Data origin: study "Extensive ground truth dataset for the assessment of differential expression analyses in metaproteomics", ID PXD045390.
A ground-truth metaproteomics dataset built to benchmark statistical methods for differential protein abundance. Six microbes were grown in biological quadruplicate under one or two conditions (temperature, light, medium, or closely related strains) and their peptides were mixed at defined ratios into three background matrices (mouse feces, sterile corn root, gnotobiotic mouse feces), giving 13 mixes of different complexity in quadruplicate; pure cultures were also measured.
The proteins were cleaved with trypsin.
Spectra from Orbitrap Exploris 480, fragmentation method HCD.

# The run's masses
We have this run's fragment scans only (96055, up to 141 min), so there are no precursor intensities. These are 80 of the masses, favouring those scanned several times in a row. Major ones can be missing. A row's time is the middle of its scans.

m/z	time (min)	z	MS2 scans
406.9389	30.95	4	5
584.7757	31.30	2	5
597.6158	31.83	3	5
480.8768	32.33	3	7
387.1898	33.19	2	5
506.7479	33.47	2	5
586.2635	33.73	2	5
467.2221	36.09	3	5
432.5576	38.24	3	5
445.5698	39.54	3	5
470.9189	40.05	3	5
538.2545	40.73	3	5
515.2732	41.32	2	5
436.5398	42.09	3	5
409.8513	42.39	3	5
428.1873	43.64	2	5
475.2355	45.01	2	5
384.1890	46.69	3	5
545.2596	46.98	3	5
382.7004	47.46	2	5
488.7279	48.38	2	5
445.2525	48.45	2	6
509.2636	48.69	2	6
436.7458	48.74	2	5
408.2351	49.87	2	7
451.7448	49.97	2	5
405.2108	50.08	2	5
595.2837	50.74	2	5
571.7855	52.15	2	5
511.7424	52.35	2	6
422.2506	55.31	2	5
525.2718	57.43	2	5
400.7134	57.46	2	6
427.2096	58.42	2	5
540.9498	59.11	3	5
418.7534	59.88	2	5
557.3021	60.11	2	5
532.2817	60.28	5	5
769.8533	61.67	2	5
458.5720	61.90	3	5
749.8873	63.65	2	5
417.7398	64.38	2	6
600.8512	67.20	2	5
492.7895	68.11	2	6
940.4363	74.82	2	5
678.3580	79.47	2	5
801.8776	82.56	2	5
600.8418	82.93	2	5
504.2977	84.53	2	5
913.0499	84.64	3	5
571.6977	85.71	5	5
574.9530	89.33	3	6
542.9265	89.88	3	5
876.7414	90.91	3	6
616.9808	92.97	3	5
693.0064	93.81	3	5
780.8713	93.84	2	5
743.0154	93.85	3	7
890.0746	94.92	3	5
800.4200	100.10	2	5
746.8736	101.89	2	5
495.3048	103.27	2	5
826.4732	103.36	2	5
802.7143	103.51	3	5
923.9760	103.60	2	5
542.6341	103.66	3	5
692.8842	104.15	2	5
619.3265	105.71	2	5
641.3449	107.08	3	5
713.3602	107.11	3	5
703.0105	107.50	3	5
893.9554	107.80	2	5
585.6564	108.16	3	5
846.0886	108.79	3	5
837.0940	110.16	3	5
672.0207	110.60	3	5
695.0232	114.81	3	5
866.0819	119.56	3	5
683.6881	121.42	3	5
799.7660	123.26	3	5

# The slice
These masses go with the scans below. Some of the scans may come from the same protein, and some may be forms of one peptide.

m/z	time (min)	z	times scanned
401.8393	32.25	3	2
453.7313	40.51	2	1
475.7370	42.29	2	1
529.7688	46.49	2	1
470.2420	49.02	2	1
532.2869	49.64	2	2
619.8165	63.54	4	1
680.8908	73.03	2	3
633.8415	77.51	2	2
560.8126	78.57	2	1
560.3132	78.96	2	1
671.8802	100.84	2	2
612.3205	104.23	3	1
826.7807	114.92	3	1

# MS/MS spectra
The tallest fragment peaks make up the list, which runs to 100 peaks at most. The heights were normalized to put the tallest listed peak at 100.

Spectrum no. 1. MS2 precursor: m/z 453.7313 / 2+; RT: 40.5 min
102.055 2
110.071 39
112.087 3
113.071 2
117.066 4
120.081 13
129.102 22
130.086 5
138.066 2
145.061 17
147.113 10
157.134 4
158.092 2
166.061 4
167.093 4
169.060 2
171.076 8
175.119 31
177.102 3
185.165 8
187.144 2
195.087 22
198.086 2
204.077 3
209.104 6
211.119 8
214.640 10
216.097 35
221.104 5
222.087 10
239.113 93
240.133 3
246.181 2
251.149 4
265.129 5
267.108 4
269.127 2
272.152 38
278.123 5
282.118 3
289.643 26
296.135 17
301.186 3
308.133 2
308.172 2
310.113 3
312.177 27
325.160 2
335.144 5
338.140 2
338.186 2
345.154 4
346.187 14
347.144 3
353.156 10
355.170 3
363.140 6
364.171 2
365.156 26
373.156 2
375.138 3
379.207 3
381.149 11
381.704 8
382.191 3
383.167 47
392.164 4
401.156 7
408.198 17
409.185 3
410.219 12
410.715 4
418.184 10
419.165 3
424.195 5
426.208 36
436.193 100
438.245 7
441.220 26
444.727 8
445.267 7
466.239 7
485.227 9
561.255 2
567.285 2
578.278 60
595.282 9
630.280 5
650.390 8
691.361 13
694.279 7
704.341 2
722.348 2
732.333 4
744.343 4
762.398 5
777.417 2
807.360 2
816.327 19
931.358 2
Assigned peaks: 102.055 = imm(E), 110.071 = imm(H), 112.087 = imm(R-NH3), 117.066 = a2, 145.061 = b2, 158.092 = y1-NH3, 175.119 = y1, 198.086 = b3-H2O, 216.097 = b3, 289.643 = y4^2, 312.177 = y2, 346.187 = y5^2, 379.207 = internal-GALH, 381.704 = y6^2, 424.195 = y3-NH3, 438.245 = a5, 441.220 = y3, 444.727 = precursor-H2O^2, 466.239 = b5, 561.255 = y4-NH3, 567.285 = a6, 578.278 = y4, 595.282 = b6, 691.361 = y5, 762.398 = y6
Candidate sequences:
* SGALHEHR - 99%

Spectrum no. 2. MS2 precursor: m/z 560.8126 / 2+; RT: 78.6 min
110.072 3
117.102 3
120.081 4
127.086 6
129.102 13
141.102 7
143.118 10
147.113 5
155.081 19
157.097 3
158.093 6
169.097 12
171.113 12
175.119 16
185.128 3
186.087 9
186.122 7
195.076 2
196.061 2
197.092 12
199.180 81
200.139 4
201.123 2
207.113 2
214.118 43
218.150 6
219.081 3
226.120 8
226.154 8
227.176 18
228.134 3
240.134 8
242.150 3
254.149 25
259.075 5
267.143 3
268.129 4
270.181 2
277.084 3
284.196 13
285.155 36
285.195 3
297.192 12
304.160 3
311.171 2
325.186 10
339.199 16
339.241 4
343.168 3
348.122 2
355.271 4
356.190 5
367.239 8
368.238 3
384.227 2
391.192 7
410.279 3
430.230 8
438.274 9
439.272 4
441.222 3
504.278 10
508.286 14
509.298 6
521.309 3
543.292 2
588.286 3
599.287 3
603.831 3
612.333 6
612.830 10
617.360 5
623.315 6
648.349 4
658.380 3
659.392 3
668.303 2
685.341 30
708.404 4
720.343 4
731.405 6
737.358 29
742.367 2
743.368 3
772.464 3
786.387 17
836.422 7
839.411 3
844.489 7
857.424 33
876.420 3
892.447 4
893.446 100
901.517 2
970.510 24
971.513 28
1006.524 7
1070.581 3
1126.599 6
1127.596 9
Assigned peaks: 158.093 = y1-NH3, 175.119 = y1, 199.180 = a2, 227.176 = b2, 270.181 = internal-IGV, 284.196 = b3, 508.286 = y4, 612.333 = b6, 623.315 = y5, 737.358 = y6, 836.422 = y7, 876.420 = y8-NH3, 893.446 = y8, 1006.524 = y9
Candidate sequences:
* LIGVNDGYLR at M+1 - 99%

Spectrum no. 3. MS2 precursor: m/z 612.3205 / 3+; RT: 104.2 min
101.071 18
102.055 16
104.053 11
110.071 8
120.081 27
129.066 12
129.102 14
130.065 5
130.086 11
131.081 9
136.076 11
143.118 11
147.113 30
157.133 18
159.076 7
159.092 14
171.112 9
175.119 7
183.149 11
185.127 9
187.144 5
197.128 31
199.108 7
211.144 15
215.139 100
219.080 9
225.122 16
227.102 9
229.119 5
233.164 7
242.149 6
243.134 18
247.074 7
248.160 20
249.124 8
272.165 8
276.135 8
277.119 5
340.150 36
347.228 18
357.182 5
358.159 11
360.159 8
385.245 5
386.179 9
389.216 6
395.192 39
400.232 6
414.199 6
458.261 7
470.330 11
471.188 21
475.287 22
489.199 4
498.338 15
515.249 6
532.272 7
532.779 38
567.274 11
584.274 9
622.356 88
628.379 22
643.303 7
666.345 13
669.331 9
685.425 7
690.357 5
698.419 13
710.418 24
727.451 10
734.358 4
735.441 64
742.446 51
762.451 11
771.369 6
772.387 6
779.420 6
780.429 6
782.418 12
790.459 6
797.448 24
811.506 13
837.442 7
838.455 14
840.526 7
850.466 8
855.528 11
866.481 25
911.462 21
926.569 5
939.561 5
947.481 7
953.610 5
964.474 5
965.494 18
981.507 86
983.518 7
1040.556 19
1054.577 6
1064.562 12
Assigned peaks: none made
Candidate sequences: not identified
A peptide near this m/z would explain some peaks: TFHPSVLEAIGNTPLIK/3 at m/z 613.01, with 147.113 = y1, 249.124 = b2, 386.179 = b3, 669.331 = b6, 685.425 = y6, 742.446 = y7, 782.418 = b7, 855.528 = y8, 911.462 = b8, 926.569 = y9

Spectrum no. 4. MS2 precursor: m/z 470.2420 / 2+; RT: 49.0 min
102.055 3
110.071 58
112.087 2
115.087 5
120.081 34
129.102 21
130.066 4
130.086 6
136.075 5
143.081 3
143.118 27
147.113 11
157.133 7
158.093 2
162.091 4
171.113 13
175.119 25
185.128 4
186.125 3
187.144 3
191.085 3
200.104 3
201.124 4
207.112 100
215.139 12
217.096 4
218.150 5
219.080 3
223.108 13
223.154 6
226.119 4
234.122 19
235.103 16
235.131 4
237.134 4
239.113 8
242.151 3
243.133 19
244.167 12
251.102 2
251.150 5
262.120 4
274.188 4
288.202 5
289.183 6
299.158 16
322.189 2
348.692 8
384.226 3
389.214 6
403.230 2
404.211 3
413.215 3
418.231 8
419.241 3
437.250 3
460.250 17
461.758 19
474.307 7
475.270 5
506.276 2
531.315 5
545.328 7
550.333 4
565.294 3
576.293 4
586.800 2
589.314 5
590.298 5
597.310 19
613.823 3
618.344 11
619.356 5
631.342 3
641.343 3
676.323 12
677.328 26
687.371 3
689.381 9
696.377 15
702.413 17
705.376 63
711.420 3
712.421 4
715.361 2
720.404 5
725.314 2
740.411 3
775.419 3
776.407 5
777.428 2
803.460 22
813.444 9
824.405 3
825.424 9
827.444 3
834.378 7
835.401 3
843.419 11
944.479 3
Assigned peaks: 102.055 = imm(E), 120.081 = imm(F), 129.102 = y1-H2O, 130.086 = y1-NH3, 147.113 = y1, 201.124 = y2-NH3, 207.112 = a2, 217.096 = b2-H2O, 218.150 = y2, 235.103 = b2, 289.183 = y3, 418.231 = y4, 531.315 = y5, 618.344 = y6, 687.371 = y7-H2O, 705.376 = y7
Candidate sequences:
* SFSSIEAAK - 99%

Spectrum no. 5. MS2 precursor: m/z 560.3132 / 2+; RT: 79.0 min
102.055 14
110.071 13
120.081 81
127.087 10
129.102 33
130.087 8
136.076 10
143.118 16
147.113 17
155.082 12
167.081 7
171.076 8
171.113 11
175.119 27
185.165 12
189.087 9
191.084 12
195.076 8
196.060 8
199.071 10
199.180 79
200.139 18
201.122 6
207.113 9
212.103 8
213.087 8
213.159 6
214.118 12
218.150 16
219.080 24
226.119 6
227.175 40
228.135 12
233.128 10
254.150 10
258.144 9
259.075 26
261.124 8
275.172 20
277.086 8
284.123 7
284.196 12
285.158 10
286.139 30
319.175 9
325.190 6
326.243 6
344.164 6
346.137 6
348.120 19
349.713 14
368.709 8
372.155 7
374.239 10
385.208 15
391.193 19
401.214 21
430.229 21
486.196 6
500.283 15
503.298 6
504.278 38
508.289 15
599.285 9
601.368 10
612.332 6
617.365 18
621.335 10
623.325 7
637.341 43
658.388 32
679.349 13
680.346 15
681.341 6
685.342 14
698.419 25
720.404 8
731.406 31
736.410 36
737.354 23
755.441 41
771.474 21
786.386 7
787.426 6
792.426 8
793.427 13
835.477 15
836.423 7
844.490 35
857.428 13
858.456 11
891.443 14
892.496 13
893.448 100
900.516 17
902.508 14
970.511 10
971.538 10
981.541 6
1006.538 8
Assigned peaks: 136.076 = imm(Y), 175.119 = y1, 199.180 = a2, 227.175 = b2, 284.196 = b3, 508.289 = y4, 612.332 = b6, 623.325 = y5, 737.354 = y6, 836.423 = y7, 893.448 = y8, 1006.538 = y9
Candidate sequences:
* LIGVNDGYLR - 99%
Likely also present: VNAVAPGVIATPFHER/3 at m/z 559.97, with 214.118 = b2, 285.158 = b3, 685.342 = y5, 786.386 = y6, 857.428 = y7, 970.511 = y8

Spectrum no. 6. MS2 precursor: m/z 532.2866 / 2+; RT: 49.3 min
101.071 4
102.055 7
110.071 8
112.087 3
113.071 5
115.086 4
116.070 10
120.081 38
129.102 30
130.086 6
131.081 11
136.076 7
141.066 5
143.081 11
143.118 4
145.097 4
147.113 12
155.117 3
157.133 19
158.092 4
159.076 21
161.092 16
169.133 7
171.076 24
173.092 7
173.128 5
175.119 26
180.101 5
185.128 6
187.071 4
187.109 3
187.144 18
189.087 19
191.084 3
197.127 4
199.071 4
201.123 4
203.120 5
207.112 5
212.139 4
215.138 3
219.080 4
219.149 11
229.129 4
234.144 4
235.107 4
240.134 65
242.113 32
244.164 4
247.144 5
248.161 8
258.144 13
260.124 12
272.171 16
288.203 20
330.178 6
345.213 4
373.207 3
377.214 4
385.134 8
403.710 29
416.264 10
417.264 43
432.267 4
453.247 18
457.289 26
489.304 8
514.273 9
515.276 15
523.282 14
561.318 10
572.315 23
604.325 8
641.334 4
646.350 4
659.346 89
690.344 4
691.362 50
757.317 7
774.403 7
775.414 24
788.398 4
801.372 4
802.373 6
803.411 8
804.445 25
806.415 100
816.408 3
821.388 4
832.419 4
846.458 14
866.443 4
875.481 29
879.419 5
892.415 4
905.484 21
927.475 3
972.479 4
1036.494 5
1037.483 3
Assigned peaks: 129.102 = y1-H2O, 130.086 = y1-NH3, 147.113 = y1, 161.092 = a2, 171.076 = b2-H2O, 189.087 = b2, 242.113 = b3-H2O, 248.161 = y2, 260.124 = b3, 345.213 = a4, 373.207 = b4, 489.304 = y5, 523.282 = precursor-H2O^2, 604.325 = y6, 691.362 = y7, 804.445 = y8, 816.408 = b9, 875.481 = y9
Candidate sequences:
* STAISDAGITK - 98%

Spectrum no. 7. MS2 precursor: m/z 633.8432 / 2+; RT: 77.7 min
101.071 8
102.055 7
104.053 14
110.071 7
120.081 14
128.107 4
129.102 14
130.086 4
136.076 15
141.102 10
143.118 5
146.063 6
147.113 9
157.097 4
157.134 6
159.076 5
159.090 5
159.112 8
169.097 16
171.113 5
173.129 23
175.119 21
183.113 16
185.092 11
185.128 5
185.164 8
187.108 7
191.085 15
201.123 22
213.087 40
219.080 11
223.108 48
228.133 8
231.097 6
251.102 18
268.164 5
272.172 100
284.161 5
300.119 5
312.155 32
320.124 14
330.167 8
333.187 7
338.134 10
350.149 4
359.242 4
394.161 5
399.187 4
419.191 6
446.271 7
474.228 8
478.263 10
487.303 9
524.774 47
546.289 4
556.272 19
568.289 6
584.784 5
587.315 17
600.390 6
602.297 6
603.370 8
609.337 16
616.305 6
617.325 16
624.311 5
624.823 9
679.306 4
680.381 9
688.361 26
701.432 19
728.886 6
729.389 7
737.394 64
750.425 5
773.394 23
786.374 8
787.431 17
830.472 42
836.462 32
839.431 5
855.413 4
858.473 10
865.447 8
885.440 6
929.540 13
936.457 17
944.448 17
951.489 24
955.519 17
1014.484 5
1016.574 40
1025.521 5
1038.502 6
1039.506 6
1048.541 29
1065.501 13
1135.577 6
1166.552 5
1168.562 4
Assigned peaks: 101.071 = imm(Q), 102.055 = imm(E), 136.076 = imm(Y), 175.119 = y1, 223.108 = a2, 251.102 = b2, 312.155 = internal-VET-H2O, 320.124 = b3-H2O, 330.167 = internal-VET, 338.134 = b3, 359.242 = y3, 419.191 = b4-H2O, 487.303 = y4, 600.390 = y5, 701.432 = y6, 830.472 = y7, 929.540 = y8, 1016.574 = y9
Candidate sequences:
* SYSVETIQALR - 90%
Likely also present: GGMLKDPSSAPAVAAELER/3 at m/z 633.66, with 546.289 = y4, 602.297 = b6, 617.325 = y5, 688.361 = y6, 787.431 = y7, 858.473 = y8, 944.448 = b10, 955.519 = y9

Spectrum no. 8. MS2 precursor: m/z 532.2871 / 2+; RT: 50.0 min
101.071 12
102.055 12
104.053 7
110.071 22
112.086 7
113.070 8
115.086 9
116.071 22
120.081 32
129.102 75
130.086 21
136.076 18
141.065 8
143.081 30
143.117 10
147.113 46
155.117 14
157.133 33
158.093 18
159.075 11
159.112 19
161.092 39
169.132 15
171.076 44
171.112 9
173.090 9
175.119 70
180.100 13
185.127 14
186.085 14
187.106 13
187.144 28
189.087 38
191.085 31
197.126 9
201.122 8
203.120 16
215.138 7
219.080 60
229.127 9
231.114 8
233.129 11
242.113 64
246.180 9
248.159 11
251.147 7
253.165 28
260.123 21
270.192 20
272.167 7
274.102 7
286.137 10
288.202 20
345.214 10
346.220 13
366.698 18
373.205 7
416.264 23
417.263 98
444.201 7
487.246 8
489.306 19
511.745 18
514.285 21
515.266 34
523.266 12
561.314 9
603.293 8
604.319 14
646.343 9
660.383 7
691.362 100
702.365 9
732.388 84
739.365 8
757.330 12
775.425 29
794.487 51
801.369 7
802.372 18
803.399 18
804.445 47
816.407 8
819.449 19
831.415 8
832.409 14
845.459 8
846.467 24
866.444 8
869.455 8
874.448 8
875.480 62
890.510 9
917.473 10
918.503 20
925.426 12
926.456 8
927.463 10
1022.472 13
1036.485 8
Same precursor as scan 6. Shared peaks include that scan's b4, b9, y1, y2, y5, y7, y8 and y9.
Assigned peaks: 129.102 = y1-H2O, 130.086 = y1-NH3, 147.113 = y1, 161.092 = a2, 171.076 = b2-H2O, 189.087 = b2, 242.113 = b3-H2O, 248.159 = y2, 260.123 = b3, 274.102 = internal-SDA, 345.214 = a4, 373.205 = b4, 489.306 = y5, 691.362 = y7, 804.445 = y8, 816.407 = b9, 875.480 = y9
Candidate sequences:
* STAISDAGITK - 98%

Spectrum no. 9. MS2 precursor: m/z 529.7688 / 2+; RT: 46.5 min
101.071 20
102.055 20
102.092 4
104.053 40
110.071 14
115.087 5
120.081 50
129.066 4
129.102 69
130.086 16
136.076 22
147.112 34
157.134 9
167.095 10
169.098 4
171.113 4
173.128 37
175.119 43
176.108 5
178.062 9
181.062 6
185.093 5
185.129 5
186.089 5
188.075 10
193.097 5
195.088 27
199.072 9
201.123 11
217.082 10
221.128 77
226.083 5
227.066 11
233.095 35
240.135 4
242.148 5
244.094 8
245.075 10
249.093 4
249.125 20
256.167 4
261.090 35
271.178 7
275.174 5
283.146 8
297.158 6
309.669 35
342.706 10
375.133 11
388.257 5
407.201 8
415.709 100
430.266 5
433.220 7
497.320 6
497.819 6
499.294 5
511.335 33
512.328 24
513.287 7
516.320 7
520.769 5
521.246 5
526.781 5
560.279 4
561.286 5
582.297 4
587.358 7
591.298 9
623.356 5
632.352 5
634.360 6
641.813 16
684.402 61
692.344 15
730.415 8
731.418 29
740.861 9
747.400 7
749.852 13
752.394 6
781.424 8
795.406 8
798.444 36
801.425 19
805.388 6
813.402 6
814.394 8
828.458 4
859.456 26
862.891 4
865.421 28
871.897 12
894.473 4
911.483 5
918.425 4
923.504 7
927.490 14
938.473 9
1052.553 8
Assigned peaks: 101.071 = imm(Q), 102.055 = imm(E), 104.053 = imm(M), 129.102 = y1-H2O, 130.086 = y1-NH3, 147.112 = y1, 233.095 = a2, 261.090 = b2, 275.174 = y2, 297.158 = internal-PAQ, 342.706 = y6^2, 375.133 = b3, 388.257 = y3, 499.294 = y4-NH3, 516.320 = y4, 520.769 = precursor-H2O^2, 587.358 = y5, 684.402 = y6, 781.424 = y7-NH3, 798.444 = y7, 927.490 = y8
Candidate sequences:
* MENPAQLQK - 99%

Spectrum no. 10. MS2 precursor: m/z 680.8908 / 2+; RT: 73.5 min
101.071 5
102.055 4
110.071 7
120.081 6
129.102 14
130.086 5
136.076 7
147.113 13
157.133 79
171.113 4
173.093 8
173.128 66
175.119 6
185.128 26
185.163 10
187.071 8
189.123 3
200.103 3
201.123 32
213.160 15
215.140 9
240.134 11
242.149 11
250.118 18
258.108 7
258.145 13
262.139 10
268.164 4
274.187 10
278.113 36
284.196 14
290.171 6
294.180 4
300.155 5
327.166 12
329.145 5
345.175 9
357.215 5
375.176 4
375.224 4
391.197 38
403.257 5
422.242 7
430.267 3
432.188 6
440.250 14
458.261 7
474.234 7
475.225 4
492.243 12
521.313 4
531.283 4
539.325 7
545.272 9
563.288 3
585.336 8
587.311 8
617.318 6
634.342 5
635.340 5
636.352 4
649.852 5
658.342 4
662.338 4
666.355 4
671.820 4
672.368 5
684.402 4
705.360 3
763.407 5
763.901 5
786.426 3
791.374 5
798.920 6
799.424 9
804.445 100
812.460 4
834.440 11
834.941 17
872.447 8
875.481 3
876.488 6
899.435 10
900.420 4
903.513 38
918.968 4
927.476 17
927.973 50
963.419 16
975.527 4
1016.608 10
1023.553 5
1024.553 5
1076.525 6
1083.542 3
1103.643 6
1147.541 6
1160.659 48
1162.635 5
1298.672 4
Assigned peaks: 129.102 = y1-H2O, 130.086 = y1-NH3, 147.113 = y1, 173.128 = a2, 201.123 = b2, 240.134 = b3-H2O, 258.145 = b3, 327.166 = b4-H2O, 345.175 = b4, 357.215 = internal-VGSI, 430.267 = a5, 440.250 = b5-H2O, 458.261 = b5, 672.368 = precursor-NH3^2, 804.445 = y8, 903.513 = y9, 1160.659 = y12
Candidate sequences:
* TVGSIVPTSSITAK - 90%
Likely also present: ALGEAAVQHHFAAVSTALDK/3 at m/z 679.36, with 185.128 = b2, 242.149 = b3, 262.139 = y2, 375.224 = y3, 634.342 = y6, 875.481 = y9

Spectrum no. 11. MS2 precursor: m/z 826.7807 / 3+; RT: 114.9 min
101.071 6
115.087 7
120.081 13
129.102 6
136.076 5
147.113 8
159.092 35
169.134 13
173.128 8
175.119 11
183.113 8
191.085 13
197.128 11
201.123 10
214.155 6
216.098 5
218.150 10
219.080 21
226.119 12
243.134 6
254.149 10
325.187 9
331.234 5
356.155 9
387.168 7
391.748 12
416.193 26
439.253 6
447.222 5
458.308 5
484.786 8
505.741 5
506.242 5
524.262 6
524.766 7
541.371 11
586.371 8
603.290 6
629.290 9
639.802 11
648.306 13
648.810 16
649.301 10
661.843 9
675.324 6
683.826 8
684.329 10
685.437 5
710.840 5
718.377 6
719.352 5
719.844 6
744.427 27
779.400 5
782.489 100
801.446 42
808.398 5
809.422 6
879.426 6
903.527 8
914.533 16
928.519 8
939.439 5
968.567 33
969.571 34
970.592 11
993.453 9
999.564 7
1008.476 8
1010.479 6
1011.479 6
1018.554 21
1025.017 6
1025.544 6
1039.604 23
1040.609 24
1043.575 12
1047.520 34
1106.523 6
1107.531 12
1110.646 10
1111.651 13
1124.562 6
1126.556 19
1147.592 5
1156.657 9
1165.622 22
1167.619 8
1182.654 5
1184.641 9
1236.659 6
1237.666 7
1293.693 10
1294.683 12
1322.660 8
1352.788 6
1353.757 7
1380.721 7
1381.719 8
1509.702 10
Assigned peaks: 129.102 = y1-H2O, 147.113 = y1, 191.085 = a2, 219.080 = b2, 387.168 = b4-H2O, 661.843 = b13^2, 744.427 = y8, 801.446 = y9, 914.533 = y10, 1043.575 = y11, 1126.556 = b11, 1156.657 = y12, 1352.788 = y14
Candidate sequences:
* M[Oxidation]ASVVDIHSGLPVLELGPGTGAITK - 90%
Likely also present: QIEGHTIC[Carbamidomethyl]ALGDAAAWPVQGLIR/3 at m/z 826.10, with 175.119 = y1, 458.308 = y4, 586.371 = y5, 685.437 = y6, 779.400 = b7, 782.489 = y7, 939.439 = b8, 968.567 = y8, 1010.479 = b9, 1039.604 = y9, 1110.646 = y10

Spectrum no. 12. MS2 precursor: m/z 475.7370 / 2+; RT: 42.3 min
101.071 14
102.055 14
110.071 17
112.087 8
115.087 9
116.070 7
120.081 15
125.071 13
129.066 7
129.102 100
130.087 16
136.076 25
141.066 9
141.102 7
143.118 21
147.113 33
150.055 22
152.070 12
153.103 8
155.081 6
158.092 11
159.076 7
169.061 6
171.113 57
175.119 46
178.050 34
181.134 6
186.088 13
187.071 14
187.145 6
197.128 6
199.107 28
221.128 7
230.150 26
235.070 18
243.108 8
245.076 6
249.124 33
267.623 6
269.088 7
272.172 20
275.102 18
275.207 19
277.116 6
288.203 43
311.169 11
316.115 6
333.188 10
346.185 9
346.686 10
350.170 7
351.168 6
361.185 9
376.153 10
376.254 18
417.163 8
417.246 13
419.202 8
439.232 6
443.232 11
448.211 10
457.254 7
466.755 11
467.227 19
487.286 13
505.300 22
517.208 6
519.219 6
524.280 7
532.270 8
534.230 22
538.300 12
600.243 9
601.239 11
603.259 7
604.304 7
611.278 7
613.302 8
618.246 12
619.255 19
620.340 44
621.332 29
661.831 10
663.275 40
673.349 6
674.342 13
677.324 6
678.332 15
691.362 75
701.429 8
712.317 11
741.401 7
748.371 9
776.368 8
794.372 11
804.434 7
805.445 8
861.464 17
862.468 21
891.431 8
Assigned peaks: 102.055 = imm(E), 112.087 = imm(R-NH3), 120.081 = imm(F), 158.092 = y1-NH3, 175.119 = y1, 267.623 = b4^2, 288.203 = y2, 417.246 = y3, 419.202 = b3, 467.227 = precursor-NH3^2, 517.208 = b4-NH3, 532.270 = y4, 534.230 = b4, 663.275 = b5, 776.368 = b6, 794.372 = y6
Candidate sequences:
* RFDDEIR - 99%

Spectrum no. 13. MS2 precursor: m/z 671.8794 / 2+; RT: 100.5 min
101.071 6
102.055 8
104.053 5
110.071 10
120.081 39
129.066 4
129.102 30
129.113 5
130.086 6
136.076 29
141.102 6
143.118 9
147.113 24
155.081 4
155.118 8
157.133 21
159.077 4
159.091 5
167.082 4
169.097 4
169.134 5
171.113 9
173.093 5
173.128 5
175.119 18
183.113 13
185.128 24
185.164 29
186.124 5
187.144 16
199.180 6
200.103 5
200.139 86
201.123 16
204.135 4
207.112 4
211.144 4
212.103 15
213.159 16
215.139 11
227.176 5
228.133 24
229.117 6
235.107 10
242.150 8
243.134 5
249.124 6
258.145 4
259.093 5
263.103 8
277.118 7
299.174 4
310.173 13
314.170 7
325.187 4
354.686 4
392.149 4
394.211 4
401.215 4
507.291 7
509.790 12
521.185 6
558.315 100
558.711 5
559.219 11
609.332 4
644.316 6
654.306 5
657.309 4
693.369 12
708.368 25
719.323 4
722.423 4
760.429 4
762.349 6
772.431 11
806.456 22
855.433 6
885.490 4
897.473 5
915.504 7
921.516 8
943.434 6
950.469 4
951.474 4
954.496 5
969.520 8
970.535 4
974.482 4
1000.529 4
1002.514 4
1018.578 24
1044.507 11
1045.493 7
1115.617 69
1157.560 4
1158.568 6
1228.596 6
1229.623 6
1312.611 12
Assigned peaks: 101.071 = imm(Q), 129.102 = y1-H2O, 130.086 = y1-NH3, 136.076 = imm(Y), 147.113 = y1, 159.091 = imm(W), 200.139 = a2, 228.133 = b2, 310.173 = y2, 325.187 = b3, 394.211 = internal-PPAQ, 507.291 = internal-PPAQL, 509.790 = y8^2, 558.315 = y9^2, 609.332 = y4, 693.369 = internal-PPAQLW, 722.423 = y5, 921.516 = y7, 1018.578 = y8, 1115.617 = y9
Candidate sequences:
* NIPPAQLWIYK - 90%

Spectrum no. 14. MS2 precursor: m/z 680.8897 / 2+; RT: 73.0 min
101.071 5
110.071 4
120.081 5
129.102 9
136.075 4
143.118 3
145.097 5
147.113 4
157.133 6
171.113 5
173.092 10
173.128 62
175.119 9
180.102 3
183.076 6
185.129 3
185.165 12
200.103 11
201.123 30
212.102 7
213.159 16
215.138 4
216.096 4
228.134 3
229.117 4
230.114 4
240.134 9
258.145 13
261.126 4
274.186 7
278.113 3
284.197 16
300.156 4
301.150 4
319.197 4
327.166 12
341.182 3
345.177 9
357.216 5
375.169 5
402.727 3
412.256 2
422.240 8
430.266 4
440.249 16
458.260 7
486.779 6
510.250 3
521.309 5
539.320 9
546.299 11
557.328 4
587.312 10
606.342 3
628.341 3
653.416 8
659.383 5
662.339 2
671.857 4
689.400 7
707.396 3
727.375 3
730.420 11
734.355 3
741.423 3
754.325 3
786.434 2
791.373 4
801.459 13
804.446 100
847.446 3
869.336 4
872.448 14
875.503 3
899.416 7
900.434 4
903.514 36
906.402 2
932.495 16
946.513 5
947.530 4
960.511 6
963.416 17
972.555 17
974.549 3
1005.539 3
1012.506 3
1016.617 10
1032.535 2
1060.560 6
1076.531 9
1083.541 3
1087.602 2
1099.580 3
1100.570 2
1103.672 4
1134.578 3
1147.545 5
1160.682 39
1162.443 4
The same precursor as scan 10 and at about the same time. The peaks in common include that scan's b2, b3, b4, b5, y1, y8 and y9.
Assigned peaks: 129.102 = y1-H2O, 147.113 = y1, 173.128 = a2, 201.123 = b2, 240.134 = b3-H2O, 258.145 = b3, 319.197 = y3, 327.166 = b4-H2O, 345.177 = b4, 357.216 = internal-VGSI, 402.727 = y8^2, 430.266 = a5, 440.249 = b5-H2O, 458.260 = b5, 539.320 = b6-H2O, 557.328 = b6, 606.342 = y6, 707.396 = y7, 786.434 = y8-H2O, 804.446 = y8, 903.514 = y9
Candidate sequences:
* TVGSIVPTSSITAK - 99%

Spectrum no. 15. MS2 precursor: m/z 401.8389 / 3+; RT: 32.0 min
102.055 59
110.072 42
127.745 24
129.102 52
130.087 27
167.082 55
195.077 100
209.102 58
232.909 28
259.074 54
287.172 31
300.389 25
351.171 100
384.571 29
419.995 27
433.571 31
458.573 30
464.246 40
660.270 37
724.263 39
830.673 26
Assigned peaks: none made
Candidate sequences: no peptide assigned

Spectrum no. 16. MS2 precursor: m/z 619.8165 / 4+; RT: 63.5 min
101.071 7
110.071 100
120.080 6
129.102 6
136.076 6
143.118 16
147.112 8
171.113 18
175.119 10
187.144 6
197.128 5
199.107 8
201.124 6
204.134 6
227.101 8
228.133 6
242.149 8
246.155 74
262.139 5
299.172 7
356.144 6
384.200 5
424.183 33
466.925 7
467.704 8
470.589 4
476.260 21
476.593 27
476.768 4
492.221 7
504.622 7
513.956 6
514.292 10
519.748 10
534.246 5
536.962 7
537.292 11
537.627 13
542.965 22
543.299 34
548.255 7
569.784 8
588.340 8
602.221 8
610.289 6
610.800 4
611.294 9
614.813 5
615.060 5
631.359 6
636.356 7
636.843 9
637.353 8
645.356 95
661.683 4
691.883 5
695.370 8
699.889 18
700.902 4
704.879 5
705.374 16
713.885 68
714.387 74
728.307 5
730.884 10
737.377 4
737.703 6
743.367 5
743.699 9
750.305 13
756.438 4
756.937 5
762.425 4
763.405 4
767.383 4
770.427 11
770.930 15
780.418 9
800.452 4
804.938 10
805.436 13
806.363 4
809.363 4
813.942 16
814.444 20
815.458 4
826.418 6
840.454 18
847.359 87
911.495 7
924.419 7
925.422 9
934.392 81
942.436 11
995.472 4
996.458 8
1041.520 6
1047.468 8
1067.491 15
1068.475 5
Assigned peaks: none made
Candidate sequences: no confident match
A peptide near this m/z would explain some peaks: QNDRPRPVVLNHLSPEEMDAR/4 at m/z 619.06, with 175.119 = y1, 246.155 = y2, 492.221 = y4, 611.294 = b5, 750.305 = y6, 847.359 = y7, 934.392 = y8

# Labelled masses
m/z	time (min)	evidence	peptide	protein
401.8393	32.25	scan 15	unlabelled	-
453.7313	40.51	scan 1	SGALHEHR	repAp8
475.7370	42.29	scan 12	RFDDEIR	SAM-dependent methyltransferase (A0A154IKZ5)
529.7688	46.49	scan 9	MENPAQLQK	repAp8
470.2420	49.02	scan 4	SFSSIEAAK	repAp8
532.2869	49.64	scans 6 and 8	STAISDAGITK	repAp8
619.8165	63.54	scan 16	unlabelled	-
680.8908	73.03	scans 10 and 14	TVGSIVPTSSITAK	SAM-dependent methyltransferase (A0A154IKZ5)
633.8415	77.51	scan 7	SYSVETIQALR	repAp8
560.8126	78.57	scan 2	LIGVNDGYLR at M+1	repAp8
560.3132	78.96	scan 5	LIGVNDGYLR	repAp8
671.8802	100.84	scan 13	NIPPAQLWIYK	SAM-dependent methyltransferase (A0A154IKZ5)
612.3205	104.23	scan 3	unlabelled	-
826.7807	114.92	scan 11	M[Oxidation]ASVVDIHSGLPVLELGPGTGAITK	SAM-dependent methyltransferase (A0A154IKZ5)

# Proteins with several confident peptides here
- Scans 1, 2, 4, 5, 6, 7, 8 and 9: 6 peptides of Replication protein RepA (repAp8, Q1M9K5, Rhizobium johnstonii). These scans cover residues 1-9, 23-30, 44-62, 82-92 and 347-357 of its 398 residues.
- Scans 10, 11, 12, 13 and 14: 4 peptides of SAM-dependent methyltransferase (A4A59_13630, A0A154IKZ5, Rhizobium leguminosarum). These scans cover residues 14-20, 31-44, 46-70 and 187-197 of its 199 residues.